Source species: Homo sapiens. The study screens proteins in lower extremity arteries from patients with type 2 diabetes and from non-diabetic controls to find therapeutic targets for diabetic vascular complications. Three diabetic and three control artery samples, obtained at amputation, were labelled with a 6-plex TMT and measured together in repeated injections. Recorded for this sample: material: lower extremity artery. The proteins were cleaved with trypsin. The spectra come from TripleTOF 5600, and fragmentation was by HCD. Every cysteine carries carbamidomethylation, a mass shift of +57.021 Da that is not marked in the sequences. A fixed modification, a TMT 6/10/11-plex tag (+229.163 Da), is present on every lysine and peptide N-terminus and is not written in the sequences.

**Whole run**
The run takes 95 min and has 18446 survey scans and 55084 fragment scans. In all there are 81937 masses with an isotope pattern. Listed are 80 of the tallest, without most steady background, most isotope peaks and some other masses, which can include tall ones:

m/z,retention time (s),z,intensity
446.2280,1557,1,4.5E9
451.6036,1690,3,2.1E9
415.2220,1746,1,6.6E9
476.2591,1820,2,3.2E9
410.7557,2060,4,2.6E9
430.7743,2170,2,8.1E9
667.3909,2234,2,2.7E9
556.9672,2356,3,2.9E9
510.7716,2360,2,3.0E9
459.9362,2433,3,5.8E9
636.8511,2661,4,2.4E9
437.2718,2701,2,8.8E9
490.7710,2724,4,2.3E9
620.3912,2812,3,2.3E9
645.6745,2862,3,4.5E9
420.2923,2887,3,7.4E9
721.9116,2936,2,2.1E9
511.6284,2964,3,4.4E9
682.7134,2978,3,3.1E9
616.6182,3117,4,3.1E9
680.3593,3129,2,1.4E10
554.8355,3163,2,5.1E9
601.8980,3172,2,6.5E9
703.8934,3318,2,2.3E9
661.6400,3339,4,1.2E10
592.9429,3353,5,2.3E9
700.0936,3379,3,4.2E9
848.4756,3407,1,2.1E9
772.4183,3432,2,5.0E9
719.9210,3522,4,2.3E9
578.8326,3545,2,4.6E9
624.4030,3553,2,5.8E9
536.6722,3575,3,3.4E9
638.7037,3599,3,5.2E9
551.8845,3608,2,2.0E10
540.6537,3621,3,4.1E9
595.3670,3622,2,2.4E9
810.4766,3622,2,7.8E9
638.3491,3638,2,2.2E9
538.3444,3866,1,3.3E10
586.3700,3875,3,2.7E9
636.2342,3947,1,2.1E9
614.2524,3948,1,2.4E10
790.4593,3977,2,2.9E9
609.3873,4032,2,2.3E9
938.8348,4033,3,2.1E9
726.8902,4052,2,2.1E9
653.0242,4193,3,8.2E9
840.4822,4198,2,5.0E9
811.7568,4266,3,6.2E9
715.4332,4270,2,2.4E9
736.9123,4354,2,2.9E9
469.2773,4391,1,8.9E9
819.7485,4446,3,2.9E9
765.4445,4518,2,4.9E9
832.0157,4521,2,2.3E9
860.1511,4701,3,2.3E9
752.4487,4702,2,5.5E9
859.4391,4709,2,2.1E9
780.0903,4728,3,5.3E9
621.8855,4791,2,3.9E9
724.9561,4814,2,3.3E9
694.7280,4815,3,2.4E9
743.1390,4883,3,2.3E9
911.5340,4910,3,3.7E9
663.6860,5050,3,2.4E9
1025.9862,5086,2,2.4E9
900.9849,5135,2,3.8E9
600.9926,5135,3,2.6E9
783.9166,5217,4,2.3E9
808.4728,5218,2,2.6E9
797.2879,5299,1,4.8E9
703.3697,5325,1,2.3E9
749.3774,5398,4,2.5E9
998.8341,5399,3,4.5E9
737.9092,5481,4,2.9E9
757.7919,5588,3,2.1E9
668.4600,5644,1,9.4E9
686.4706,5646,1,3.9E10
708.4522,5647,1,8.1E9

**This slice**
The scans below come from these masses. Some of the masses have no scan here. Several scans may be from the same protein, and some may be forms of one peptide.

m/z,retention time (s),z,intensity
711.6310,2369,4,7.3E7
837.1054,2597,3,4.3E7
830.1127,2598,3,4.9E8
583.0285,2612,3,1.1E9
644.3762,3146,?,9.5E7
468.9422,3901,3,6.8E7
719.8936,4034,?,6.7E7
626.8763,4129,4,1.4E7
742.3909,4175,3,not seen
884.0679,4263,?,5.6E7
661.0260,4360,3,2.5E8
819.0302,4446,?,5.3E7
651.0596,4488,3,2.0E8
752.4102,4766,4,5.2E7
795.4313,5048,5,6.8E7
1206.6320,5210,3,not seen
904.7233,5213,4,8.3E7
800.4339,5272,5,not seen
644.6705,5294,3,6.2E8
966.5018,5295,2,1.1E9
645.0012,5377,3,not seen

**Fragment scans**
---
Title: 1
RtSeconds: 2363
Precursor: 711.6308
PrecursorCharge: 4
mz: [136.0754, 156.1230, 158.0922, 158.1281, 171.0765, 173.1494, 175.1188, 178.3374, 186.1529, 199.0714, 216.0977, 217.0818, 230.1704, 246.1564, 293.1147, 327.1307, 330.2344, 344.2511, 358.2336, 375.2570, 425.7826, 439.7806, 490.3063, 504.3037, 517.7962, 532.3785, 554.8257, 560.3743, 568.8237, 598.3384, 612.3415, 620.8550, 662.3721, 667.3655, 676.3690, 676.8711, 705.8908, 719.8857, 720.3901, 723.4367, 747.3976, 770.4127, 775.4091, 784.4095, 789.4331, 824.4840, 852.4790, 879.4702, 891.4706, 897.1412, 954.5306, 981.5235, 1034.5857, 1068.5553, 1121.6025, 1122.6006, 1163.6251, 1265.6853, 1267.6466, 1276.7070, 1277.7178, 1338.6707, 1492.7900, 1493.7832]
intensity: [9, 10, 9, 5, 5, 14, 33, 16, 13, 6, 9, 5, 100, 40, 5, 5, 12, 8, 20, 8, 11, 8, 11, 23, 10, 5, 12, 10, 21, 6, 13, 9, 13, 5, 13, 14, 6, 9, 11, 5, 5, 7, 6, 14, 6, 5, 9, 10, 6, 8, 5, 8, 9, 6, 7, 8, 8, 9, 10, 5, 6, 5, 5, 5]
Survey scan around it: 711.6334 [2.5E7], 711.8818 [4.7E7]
First choice: QKYEESQSELESSQKEAR, 0.99
Protein: Myosin-7 (MYH7, P12883) (or a close relative)
Peak annotations:
imm. Y 136.0754
y1-17 158.0922
y1 175.1188
cleaved tag 230.1704
y2 246.1564
a1 330.2344
b1 358.2336
b3^2 439.7806
b4^2 504.3037
y7^2 517.7962
b5^2 568.8237
b6^2 612.3415
b7-18^2 667.3655
b7^2 676.3690
b7^2 iso1 676.8711
b8^2 719.8857
b8^2 iso1 720.3901
b9-18^2 775.4091
b9^2 784.4095
y7 1034.5857
y8 1163.6251
y9 1276.7070
y9 iso1 1277.7178
y11 1492.7900
y11 iso1 1493.7832

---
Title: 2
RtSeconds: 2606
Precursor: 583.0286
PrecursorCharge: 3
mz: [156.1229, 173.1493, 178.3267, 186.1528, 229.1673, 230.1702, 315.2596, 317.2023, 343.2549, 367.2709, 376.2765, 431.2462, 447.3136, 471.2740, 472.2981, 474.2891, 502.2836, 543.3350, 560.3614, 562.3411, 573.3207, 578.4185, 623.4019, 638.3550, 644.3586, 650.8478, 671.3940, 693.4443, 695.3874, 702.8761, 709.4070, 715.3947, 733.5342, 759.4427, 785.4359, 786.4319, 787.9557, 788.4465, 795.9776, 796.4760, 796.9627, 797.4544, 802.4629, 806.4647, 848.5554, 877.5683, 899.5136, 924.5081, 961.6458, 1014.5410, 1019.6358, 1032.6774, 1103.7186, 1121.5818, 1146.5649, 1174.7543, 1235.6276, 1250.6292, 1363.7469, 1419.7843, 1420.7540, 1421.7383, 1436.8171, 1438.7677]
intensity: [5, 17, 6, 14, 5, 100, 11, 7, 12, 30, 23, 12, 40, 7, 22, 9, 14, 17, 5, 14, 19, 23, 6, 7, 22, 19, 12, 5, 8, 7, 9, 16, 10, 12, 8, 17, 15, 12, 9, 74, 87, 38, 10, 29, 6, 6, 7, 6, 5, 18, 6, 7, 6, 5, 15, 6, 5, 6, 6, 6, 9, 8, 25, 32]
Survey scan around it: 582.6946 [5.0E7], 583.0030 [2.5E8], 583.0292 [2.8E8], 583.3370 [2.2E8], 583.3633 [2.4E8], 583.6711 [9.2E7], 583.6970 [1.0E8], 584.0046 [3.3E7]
First choice: SNAAAAALDKK, 0.99
Protein: Myosin-7 (MYH7, P12883) (or a close relative)
Peak annotations:
cleaved tag 230.1702
b1 317.2023
y2^2 367.2709
y1 376.2765
b2 431.2462
a3 474.2891
b3 502.2836
b4 573.3207
y8^2 623.4019
b5 644.3586
b6 715.3947
y2 733.5342
b7 786.4319
y3 848.5554
b8 899.5136
y4 961.6458
b9 1014.5410
y5 1032.6774
y6 1103.7186
y7 1174.7543
Likely also present: IEAQNRPFDAK (3+, m/z 583.00): y2 447.3136, b2 472.2981, b3 543.3350, y3 562.3411, b4 671.3940, y4 709.4070, b5 785.4359, y5 806.4647

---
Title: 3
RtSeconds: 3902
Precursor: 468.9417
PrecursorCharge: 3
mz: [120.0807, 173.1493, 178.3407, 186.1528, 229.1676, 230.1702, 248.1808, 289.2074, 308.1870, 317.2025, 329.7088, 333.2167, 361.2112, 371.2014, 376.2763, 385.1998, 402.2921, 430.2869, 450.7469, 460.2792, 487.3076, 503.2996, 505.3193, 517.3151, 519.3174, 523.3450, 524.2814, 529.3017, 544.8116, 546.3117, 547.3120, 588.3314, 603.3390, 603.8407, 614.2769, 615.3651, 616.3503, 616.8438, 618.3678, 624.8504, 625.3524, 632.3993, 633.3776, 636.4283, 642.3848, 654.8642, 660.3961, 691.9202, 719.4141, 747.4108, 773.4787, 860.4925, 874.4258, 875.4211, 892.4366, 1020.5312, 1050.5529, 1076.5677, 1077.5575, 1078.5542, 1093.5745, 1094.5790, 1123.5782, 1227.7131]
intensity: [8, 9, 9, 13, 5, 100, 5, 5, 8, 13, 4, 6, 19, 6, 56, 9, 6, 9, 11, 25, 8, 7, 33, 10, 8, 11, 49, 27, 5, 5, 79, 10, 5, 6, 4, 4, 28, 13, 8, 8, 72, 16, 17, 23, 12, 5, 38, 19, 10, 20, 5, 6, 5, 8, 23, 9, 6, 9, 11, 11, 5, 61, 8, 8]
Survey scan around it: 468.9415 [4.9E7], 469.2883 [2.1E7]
First choice: SLSTELFK, carrying a sodium ion in place of a proton (+21.982 Da) at an undetermined site, 0.40
Protein: Myosin-7 (MYH7, P12883) (or a close relative), if the peptide is right
Peak annotations:
imm. F 120.0807
cleaved tag 230.1702
a1 289.2074
b1 317.2025
y1 376.2763
a2 402.2921
b2 430.2869
b3 517.3151
y2 523.3450
y7^2 544.8116
b4 618.3678
y3 636.4283

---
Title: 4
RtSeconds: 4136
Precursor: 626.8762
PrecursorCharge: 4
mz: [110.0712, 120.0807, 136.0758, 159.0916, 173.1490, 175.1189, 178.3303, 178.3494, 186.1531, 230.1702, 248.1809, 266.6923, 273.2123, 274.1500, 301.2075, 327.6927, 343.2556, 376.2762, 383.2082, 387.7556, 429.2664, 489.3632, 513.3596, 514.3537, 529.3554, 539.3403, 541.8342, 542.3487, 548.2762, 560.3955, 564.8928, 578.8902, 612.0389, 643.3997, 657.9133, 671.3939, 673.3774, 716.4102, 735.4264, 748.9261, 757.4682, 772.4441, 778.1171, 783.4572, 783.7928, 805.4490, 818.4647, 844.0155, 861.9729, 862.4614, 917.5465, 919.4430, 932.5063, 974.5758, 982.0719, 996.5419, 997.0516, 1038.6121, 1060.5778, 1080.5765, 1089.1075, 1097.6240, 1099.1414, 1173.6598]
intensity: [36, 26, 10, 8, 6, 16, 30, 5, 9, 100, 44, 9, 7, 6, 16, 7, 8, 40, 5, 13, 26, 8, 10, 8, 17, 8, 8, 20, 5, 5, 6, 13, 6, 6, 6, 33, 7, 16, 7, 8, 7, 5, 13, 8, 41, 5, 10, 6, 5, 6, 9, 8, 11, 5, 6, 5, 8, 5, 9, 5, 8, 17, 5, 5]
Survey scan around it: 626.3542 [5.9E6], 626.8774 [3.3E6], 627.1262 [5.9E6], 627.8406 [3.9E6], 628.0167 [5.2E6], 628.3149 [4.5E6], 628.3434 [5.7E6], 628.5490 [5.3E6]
First choice: AQLEFNQIKAEIERK, 0.99
Protein: Myosin-7 (MYH7, P12883) (or a close relative)
Peak annotations:
imm. F 120.0807
cleaved tag 230.1702
y2^2 266.6923
a1 273.2123
b1 301.2075
y1 376.2762
y4^2 387.7556
b2 429.2664
a3 514.3537
b3 542.3487
y11^3 612.0389
y3-18 643.3997
y7-17^2 657.9133
b4 671.3939
y14^3 735.4264
y4-17 757.4682
b5 818.4647
y10^2 844.0155
y11^2 917.5465
b6 932.5063
y6 974.5758
y12^2 982.0719
y13^2 1038.6121
b7 1060.5778
b8 1173.6598

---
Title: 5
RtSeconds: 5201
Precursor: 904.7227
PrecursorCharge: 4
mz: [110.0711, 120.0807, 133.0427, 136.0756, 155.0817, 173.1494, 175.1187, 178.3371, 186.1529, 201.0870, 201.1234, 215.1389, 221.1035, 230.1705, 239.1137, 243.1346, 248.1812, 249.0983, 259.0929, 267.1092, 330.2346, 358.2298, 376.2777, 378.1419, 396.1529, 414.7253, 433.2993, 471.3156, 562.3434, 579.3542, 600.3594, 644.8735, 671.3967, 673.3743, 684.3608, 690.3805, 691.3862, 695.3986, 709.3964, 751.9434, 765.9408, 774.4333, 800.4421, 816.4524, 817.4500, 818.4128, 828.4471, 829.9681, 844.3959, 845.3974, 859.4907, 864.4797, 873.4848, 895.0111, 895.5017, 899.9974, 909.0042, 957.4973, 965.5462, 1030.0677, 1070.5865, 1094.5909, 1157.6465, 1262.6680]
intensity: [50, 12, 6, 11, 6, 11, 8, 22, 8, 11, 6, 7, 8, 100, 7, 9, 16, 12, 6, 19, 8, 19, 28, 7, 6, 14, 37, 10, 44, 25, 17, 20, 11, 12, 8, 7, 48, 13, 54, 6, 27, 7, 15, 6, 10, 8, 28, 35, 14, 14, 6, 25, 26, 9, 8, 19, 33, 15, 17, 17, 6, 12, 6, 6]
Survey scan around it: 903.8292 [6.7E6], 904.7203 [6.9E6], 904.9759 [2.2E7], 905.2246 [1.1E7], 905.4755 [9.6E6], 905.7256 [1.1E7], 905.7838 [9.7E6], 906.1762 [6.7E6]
First choice: QLEAEKMELQSALEEAEASLEHEEGK, 0.99
Protein: Myosin-7 (MYH7, P12883)
Peak annotations:
imm. H 110.0711
int. EA 201.0870
int. SL 201.1234
int. LE-28 215.1389
cleaved tag 230.1705
int. EH-28 239.1137
int. LE 243.1346
int. EH-18 249.0983
int. EE 259.0929
int. EH 267.1092
a1 330.2346
b1 358.2298
y1 376.2777
int. EHE-18 378.1419
int. EHE 396.1529
y5^2 414.7253
y2 433.2993
b2 471.3156
y3 562.3434
b6^2 579.3542
b3 600.3594
b7^2 644.8735
b4 671.3967
y4-18 673.3743
y4 691.3862
b8^2 709.3964
b9^2 765.9408
b5 800.4421
y5 828.4471
b10^2 829.9681
b11-18^2 864.4797
b11^2 873.4848
b12-18^2 899.9974
b12^2 909.0042
y6 957.4973
b13^2 965.5462
b14^2 1030.0677
b15^2 1094.5909

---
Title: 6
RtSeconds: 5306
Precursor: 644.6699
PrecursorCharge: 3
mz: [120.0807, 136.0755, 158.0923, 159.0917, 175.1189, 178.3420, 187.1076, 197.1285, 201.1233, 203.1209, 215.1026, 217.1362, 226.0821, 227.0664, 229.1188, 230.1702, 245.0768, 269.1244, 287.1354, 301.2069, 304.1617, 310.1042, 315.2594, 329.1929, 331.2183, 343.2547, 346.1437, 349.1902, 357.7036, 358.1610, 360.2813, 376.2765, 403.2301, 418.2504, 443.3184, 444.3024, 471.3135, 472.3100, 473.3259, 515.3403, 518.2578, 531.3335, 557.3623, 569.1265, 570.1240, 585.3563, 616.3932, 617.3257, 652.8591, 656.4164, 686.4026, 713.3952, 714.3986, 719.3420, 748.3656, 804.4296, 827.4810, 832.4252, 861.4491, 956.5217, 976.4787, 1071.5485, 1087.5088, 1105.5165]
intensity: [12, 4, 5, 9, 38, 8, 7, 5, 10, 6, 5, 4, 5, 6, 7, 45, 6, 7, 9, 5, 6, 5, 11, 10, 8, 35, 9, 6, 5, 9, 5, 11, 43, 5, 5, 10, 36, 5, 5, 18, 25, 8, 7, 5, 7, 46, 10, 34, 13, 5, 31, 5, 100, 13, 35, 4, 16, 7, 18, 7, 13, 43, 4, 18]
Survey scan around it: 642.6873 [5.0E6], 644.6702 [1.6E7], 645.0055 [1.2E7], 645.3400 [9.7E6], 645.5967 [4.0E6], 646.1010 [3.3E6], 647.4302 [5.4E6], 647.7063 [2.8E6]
First choice: LQNEIEDLMVDVER, 0.99
Protein: Myosin-7 (MYH7, P12883) (or a close relative)
Peak annotations:
y1-17 158.0923
y1 175.1189
int. VD-28 187.1076
int. DL-28 201.1233
int. VD 215.1026
int. ED-18 227.0664
int. DL 229.1188
cleaved tag 230.1702
int. ED 245.0768
y2-17 287.1354
y2 304.1617
a1 315.2594
b1 343.2547
int. MVD 346.1437
int. IED 358.1610
y3 403.2301
a2 443.3184
b2 471.3135
y4 518.2578
a3 557.3623
b3 585.3563
y5 617.3257
a4 686.4026
b4 714.3986
y6 748.3656
b5 827.4810
y7 861.4491
b6 956.5217
y8 976.4787
b7 1071.5485
y9-18 1087.5088
y9 1105.5165

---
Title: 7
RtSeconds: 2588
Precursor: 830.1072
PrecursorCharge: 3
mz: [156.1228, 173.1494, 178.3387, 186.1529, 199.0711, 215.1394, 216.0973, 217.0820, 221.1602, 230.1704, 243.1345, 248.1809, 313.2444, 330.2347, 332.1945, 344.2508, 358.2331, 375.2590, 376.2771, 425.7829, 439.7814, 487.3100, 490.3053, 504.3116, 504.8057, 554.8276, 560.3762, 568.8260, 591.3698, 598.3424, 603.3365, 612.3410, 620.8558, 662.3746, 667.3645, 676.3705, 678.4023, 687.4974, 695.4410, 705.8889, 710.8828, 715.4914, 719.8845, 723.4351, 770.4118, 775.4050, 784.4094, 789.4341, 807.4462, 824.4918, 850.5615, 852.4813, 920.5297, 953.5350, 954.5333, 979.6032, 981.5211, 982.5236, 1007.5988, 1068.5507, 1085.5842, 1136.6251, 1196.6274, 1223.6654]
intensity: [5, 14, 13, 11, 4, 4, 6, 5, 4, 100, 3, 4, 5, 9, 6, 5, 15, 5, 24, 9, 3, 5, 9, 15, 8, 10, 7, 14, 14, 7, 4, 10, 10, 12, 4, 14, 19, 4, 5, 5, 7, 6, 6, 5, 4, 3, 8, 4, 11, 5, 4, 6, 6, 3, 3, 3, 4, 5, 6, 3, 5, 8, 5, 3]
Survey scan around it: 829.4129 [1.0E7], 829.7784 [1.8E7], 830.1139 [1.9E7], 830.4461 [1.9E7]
First choice: QKYEESQSELESSQK at M+1, 0.85
Protein: Myosin-7 (MYH7, P12883) (or a close relative)
Peak annotations:
cleaved tag 230.1704
a1 330.2347
b1 358.2331
y1 376.2771
b3^2 439.7814
y2-17 487.3100
b5^2 568.8260
y3 591.3698
b6-18^2 603.3365
b6^2 612.3410
b7-18^2 667.3645
b7^2 676.3705
y4 678.4023
a2 687.4974
b8-18^2 710.8828
b2 715.4914
b8^2 719.8845
b9-18^2 775.4050
b9^2 784.4094
y5-18 789.4341
y5 807.4462
a3 850.5615
y6 920.5297
a4 979.6032
b4 1007.5988
b6 1223.6654

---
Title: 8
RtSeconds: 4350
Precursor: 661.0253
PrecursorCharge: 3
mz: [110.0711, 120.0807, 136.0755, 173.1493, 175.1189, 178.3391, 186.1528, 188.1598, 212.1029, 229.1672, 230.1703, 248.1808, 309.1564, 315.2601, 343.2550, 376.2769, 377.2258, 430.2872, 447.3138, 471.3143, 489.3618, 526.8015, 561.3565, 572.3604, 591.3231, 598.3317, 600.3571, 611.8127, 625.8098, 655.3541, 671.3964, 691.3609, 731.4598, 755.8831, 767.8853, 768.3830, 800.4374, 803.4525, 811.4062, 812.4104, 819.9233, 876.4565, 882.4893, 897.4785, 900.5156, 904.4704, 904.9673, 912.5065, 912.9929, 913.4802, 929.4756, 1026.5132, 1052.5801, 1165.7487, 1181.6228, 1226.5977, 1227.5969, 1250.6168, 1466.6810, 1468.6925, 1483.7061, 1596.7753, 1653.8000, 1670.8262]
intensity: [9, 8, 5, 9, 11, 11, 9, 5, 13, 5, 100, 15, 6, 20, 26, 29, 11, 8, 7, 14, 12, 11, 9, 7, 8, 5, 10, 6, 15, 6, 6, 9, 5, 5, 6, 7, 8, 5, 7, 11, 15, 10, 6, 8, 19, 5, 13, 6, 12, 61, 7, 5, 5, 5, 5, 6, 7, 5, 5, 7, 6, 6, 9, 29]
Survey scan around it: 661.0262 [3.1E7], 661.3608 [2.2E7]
First choice: LQEAEEAVEAVNAK with a sodium ion in place of a proton (+21.982 Da); the site is not settled, 0.90
Protein: Myosin-7 (MYH7, P12883)
Peak annotations:
cleaved tag 230.1703
a1 315.2601
b1 343.2550
y1 376.2769
y2-17 430.2872
y2 447.3138
b2 471.3143
y8^2 526.8015
y3 561.3565
a3 572.3604
y9^2 591.3231
b3 600.3571
precursor-17^3 655.3541
b4 671.3964
y11^2 691.3609
y5 731.4598
y12^2 755.8831
b5 800.4374
y13-17^2 811.4062
y6 882.4893
b6 929.4756
b9 1250.6168

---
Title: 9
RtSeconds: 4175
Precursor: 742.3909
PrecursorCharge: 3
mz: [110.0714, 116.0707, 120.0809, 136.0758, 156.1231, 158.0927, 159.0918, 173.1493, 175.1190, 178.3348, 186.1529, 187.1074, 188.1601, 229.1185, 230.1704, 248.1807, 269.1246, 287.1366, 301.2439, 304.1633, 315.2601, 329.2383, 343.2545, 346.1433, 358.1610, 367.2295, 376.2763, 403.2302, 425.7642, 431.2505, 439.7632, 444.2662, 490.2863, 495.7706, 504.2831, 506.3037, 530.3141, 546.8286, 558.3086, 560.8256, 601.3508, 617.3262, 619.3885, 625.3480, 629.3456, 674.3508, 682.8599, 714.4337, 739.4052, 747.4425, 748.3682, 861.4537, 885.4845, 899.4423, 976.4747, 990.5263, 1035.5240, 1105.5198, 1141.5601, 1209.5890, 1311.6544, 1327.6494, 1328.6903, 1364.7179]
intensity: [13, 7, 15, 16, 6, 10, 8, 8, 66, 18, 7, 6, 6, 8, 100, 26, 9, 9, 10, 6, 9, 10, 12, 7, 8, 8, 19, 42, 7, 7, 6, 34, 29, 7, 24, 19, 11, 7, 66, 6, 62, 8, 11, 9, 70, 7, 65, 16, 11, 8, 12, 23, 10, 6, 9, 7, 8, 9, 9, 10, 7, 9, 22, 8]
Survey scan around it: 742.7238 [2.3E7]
Against scan 6, the neutral mass is about 293.16 Da heavier. Shared peaks include scan 6's y1, y2, y3, y5, y6, y7, y8 and y9. Moved by the same mass: that scan's b7 to 1364.7179 (b9 here).
First choice: HRLQNEIEDLMVDVER, 0.99
Protein: Myosin-7 (MYH7, P12883) (or a close relative)
Peak annotations:
imm. H 110.0714
y1-17 158.0927
y1 175.1190
cleaved tag 230.1704
y2-17 287.1366
y2 304.1633
int. MVD 346.1433
int. IED 358.1610
b1 367.2295
y3 403.2302
b5-17^2 431.2505
b5^2 439.7632
b6-17^2 495.7706
b6^2 504.2831
b2-17 506.3037
b7^2 560.8256
y5 617.3262
b3-17 619.3885
b8^2 625.3480
b9-17^2 674.3508
b9^2 682.8599
b10^2 739.4052
b4-17 747.4425
y6 748.3682
y7 861.4537
y8 976.4747
b6-17 990.5263
y9 1105.5198
b9 1364.7179

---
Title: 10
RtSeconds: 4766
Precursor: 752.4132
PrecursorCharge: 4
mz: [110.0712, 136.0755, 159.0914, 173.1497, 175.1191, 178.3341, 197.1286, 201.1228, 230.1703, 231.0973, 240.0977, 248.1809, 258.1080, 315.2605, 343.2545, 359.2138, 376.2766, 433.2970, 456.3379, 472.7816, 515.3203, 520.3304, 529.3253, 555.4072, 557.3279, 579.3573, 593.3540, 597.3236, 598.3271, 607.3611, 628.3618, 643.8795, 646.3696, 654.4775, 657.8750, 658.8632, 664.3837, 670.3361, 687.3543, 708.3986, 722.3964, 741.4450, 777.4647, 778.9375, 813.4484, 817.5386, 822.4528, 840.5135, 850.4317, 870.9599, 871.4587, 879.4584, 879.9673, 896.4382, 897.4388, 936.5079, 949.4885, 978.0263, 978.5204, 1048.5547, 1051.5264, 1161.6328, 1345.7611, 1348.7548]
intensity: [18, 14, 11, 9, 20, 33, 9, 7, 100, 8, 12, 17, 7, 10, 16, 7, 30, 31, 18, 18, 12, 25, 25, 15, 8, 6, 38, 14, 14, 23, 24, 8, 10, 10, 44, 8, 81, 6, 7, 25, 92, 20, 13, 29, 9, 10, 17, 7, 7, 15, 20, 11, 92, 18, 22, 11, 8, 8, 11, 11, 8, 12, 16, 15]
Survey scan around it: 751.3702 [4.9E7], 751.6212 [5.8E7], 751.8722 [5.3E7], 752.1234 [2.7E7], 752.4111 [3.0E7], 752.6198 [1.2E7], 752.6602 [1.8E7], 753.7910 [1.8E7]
First choice: ENKNLQEEISDLTEQLGSSGK, 0.99
Protein: Myosin-7 (MYH7, P12883)
Peak annotations:
int. IS 201.1228
cleaved tag 230.1703
int. TE 231.0973
int. QE-18 240.0977
int. QE 258.1080
b1 359.2138
y1 376.2766
y2 433.2970
b4^2 472.7816
y3 520.3304
b5^2 529.3253
b6^2 593.3540
y4 607.3611
y5-18 646.3696
b7^2 657.8750
y5 664.3837
b8^2 722.3964
y6 777.4647
b9^2 778.9375
b10-18^2 813.4484
b10^2 822.4528
b11-18^2 870.9599
b11-17^2 871.4587
b11^2 879.9673
b12^2 936.5079
b13-18^2 978.0263
b13-17^2 978.5204

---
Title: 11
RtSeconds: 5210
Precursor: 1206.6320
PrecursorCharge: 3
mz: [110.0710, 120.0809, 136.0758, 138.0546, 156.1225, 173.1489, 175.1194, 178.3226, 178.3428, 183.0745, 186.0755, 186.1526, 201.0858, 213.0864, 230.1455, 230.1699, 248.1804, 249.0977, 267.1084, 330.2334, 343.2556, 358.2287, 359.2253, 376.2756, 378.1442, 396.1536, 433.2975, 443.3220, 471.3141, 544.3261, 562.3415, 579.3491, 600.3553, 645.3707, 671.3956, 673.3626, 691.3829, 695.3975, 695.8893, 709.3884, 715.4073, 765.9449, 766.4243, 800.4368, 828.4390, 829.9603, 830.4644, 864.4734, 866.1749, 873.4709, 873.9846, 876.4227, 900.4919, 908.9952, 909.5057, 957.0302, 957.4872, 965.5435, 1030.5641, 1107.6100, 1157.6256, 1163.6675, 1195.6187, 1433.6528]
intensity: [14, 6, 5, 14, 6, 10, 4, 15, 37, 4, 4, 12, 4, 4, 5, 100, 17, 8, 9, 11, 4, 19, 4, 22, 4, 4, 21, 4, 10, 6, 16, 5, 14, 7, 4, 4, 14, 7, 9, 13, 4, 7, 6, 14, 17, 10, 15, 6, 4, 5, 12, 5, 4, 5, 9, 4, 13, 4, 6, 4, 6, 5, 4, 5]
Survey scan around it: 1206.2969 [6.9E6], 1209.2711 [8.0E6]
First choice: QLEAEKMELQSALEEAEASLEHEEGK at M+2, 0.99
Protein: Myosin-7 (MYH7, P12883)
Peak annotations:
imm. H 110.0710
int. EA-18 183.0745
int. EA 201.0858
cleaved tag 230.1699
int. EH-18 249.0977
int. EH 267.1084
a1 330.2334
b1 358.2287
y1 376.2756
int. EHE 396.1536
y2 433.2975
a2 443.3220
b2 471.3141
y3-18 544.3261
y3 562.3415
b6^2 579.3491
b3 600.3553
b4 671.3956
y4-18 673.3626
y4 691.3829
b8^2 709.3884
b9^2 765.9449
b5 800.4368
y5 828.4390
b10^2 829.9603
b10^2 iso1 830.4644
b11-18^2 864.4734
b11^2 873.4709
b12-17^2 900.4919
b12^2 908.9952
b13-17^2 957.0302
y6 957.4872
b13^2 965.5435

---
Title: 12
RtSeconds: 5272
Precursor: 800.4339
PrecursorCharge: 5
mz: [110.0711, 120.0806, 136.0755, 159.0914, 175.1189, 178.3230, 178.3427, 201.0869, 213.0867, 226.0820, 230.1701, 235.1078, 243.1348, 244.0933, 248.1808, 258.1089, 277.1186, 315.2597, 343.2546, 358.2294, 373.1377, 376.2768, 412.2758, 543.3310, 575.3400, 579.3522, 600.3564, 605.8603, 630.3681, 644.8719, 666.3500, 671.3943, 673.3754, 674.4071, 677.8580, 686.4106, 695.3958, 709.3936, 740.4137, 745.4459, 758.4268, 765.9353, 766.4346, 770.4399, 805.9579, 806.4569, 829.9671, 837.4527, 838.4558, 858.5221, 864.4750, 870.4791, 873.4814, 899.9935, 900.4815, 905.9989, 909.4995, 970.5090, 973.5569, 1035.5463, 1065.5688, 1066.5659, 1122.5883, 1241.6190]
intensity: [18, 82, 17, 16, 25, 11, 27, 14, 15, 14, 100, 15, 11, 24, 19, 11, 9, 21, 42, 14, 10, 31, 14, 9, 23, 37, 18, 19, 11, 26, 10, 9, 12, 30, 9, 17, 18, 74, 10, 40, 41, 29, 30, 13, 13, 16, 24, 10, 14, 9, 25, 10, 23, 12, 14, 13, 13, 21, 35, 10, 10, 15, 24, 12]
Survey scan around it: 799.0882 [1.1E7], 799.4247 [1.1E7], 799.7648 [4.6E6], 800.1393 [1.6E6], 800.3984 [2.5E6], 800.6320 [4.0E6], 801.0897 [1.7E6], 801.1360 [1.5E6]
Against scan 5, the neutral mass is about 382.27 Da heavier. The peaks in common include scan 5's b3, b4, b6^2, b7^2, b8^2, b9^2, b10^2 and b11^2. Shifted by that mass, divided by the ion's charge: that scan's y5^2 to 605.8603 (y8^2 here).
First choice: QLEAEKMELQSALEEAEASLEHEEGKILR, 0.99
Protein: Myosin-7 (MYH7, P12883)
Peak annotations:
imm. H 110.0711
y1 175.1189
cleaved tag 230.1701
b1 358.2294
b6^2 579.3522
b3 600.3564
y8^2 605.8603
b7^2 644.8719
b4 671.3943
int. EEGK 673.3754
b8^2 709.3936
b9^2 765.9353
b9^2 iso1 766.4346
y11^2 770.4399
y12^2 805.9579
y12^2 iso1 806.4569
b10^2 829.9671
b11-18^2 864.4750
y13^2 870.4791
b11^2 873.4814
b12-18^2 899.9935
b12-17^2 900.4815
y14^2 905.9989

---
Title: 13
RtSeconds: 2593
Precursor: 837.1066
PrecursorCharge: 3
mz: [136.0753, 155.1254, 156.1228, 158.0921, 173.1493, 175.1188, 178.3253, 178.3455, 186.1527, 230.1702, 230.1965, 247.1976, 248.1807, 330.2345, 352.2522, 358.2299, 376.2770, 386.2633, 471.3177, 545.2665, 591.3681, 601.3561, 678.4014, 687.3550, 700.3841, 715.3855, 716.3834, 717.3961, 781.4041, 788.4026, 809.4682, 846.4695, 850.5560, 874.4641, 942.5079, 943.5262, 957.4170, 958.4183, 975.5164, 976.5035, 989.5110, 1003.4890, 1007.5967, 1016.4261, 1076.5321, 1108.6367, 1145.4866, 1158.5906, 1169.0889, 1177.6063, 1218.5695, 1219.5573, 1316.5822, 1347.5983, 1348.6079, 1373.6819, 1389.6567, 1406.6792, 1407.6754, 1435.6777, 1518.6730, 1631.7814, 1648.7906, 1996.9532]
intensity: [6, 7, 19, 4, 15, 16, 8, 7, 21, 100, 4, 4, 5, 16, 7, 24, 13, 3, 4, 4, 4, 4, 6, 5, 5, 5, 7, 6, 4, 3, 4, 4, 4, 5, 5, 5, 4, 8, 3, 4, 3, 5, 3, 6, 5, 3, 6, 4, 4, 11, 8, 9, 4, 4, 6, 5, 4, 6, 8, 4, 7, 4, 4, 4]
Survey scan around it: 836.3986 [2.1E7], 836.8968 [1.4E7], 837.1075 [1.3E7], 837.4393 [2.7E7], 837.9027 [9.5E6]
First choice: unidentified

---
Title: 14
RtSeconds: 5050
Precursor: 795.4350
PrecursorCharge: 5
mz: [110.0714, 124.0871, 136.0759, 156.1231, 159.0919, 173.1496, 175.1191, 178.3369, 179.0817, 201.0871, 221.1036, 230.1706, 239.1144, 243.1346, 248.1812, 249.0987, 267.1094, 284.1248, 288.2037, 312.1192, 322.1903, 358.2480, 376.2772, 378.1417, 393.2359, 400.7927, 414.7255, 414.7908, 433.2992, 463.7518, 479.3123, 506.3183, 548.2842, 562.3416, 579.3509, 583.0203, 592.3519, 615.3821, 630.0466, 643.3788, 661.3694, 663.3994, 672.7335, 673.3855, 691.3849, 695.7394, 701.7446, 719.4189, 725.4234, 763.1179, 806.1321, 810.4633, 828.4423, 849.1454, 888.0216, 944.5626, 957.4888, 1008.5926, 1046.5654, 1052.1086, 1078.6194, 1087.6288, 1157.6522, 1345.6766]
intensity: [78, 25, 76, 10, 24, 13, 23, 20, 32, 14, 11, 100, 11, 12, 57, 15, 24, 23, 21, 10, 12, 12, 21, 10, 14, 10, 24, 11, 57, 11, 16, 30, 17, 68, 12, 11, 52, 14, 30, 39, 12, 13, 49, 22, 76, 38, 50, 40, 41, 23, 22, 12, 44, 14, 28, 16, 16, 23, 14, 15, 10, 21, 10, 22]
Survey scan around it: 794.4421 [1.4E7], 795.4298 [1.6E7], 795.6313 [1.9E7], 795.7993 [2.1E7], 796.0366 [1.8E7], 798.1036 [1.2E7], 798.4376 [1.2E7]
Relative to scan 5, this peptide measures about 357.28 Da heavier. The peaks in common include that scan's y1, y2, y3, y4, y5, y5^2 and y6. Shifted by that mass, divided by the ion's charge: that scan's b8^2 to 888.0216 (b9^2 here), b9^2 to 944.5626 (b10^2 here), b10^2 to 1008.5926 (b11^2 here), b11^2 to 1052.1086 (b12^2 here), b12^2 to 1087.6288 (b13^2 here).
First choice: KQLEAEKMELQSALEEAEASLEHEEGK, 0.99
Protein: Myosin-7 (MYH7, P12883)
Peak annotations:
imm. H 110.0714
int. EA 201.0871
cleaved tag 230.1706
int. EH-28 239.1144
int. LE 243.1346
int. EH-18 249.0987
int. EH 267.1094
b2^2 358.2480
y1 376.2772
y5^2 414.7255
b3^2 414.7908
y2 433.2992
b4^2 479.3123
b5-17^2 506.3183
y3 562.3416
b6^2 579.3509
b9^3 592.3519
b10^3 630.0466
b11^3 672.7335
y4 691.3849
b12^3 701.7446
b13^3 725.4234
b14^3 763.1179
b15^3 806.1321
y5 828.4423
b16^3 849.1454
b9^2 888.0216
b10^2 944.5626
y6 957.4888
b11^2 1008.5926
b12^2 1052.1086
b13-18^2 1078.6194
b13^2 1087.6288

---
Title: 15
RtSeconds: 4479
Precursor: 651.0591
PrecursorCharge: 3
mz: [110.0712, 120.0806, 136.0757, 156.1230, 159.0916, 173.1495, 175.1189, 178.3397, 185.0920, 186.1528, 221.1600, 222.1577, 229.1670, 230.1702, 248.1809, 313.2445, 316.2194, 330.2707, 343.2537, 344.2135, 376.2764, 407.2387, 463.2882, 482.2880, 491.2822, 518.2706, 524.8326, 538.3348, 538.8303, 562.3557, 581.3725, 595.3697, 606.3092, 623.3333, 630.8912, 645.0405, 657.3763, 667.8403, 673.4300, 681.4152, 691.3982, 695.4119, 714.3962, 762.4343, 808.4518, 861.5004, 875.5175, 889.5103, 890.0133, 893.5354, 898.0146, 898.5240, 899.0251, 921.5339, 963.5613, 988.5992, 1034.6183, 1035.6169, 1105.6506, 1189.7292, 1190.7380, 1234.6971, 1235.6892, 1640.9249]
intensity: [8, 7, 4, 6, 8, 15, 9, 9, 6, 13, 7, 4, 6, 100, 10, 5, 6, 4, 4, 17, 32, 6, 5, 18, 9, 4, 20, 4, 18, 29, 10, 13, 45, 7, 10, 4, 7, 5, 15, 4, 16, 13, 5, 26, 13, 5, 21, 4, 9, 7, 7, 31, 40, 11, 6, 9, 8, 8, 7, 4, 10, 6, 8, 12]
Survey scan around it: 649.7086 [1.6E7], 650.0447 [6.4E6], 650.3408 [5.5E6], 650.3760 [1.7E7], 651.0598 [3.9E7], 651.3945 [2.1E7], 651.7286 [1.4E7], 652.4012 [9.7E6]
First choice: NFDKILAEWK, 0.99
Protein: Myosin-7 (MYH7, P12883) (or a close relative)
Peak annotations:
imm. F 120.0806
imm. W 159.0916
cleaved tag 230.1702
a1 316.2194
b1 344.2135
y1 376.2764
a2 463.2882
b4^2 482.2880
b2 491.2822
b5^2 538.8303
y2 562.3557
b6^2 595.3697
b3 606.3092
b7^2 630.8912
y7^2 673.4300
y3 691.3982
b8^2 695.4119
y4 762.4343
y5 875.5175
b4 963.5613
y6 988.5992
b6 1189.7292

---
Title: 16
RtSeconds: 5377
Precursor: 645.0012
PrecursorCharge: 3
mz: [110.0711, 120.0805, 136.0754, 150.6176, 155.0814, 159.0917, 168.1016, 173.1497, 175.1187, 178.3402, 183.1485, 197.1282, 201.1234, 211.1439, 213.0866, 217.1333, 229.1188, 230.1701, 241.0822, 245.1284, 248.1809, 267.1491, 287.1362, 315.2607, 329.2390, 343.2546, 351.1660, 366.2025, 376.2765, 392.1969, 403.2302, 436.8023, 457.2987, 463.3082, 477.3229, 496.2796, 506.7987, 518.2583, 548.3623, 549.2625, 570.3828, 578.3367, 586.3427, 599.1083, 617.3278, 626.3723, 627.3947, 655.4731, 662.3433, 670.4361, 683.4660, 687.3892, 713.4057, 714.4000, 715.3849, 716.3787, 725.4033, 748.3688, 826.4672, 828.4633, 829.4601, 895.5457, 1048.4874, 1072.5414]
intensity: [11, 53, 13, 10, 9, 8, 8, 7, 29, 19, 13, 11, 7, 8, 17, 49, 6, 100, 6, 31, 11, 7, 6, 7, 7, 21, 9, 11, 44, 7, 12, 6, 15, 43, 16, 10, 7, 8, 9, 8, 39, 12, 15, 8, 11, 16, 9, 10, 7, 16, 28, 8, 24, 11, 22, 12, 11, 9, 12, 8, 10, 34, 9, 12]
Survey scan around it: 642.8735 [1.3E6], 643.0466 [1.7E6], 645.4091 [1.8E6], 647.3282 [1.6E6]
Relative to scan 6, the neutral mass is about 0.99 Da heavier. The peaks in common include scan 6's b1, y1, y3, y4, y5 and y6. Moved by the same mass: scan 6's b3 to 586.3427, b4 to 715.3849, b5 to 828.4633, b7 to 1072.5414.
First choice: LQN(+0.98)EIEDLMVDVER, 0.90; LQ(+0.98)NEIEDLMVDVER, 0.05
Protein: Myosin-7 (MYH7, P12883) (or a close relative)
Peak annotations (first sequence):
y1 175.1187
cleaved tag 230.1701
y2-17 287.1362
a1 315.2607
b1 343.2546
y3 403.2302
y4 518.2583
b3 586.3427
y5 617.3278
a4 687.3892
b4 715.3849
y6 748.3688
b5 828.4633
b7 1072.5414

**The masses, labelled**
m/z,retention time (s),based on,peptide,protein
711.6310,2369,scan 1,QKYEESQSELESSQKEAR,MYH7 (or a close relative)
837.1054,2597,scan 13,no label,-
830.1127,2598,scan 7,QKYEESQSELESSQK at M+1,MYH7 (or a close relative)
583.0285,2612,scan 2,SNAAAAALDKK,MYH7 (or a close relative)
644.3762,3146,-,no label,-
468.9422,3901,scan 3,"SLSTELFK and a sodium ion in place of a proton (+21.982 Da), position not fixed by the fragments (only a guess)","MYH7 (or a close relative), if the peptide is right"
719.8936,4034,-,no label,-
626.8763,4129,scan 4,AQLEFNQIKAEIERK,MYH7 (or a close relative)
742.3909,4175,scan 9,HRLQNEIEDLMVDVER,MYH7 (or a close relative)
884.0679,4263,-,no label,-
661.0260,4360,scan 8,"LQEAEEAVEAVNAK and a sodium ion in place of a proton (+21.982 Da), position not fixed by the fragments",MYH7
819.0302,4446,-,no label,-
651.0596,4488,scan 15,NFDKILAEWK,MYH7 (or a close relative)
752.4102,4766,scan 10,ENKNLQEEISDLTEQLGSSGK,MYH7
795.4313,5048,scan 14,KQLEAEKMELQSALEEAEASLEHEEGK,MYH7
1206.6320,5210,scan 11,QLEAEKMELQSALEEAEASLEHEEGK at M+2,MYH7
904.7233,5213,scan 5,QLEAEKMELQSALEEAEASLEHEEGK,MYH7
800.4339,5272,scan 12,QLEAEKMELQSALEEAEASLEHEEGKILR,MYH7
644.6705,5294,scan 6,LQNEIEDLMVDVER,MYH7 (or a close relative)
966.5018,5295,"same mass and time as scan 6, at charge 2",LQNEIEDLMVDVER,MYH7 (or a close relative)
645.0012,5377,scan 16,LQN(+0.98)EIEDLMVDVER (site uncertain),MYH7 (or a close relative)

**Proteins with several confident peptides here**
- Scans 1, 2, 4, 5, 6, 7, 8, 9, 10, 11, 12, 14, 15 and 16: 12 peptides of Myosin-7 (MYH7, P12883). These scans cover residues 1397-1410, 1419-1445, 1448-1475, 1501-1521 and 1531-1575 of its 1935 residues. 7 of the peptides could also come from a close relative. Scan 3 may belong here too.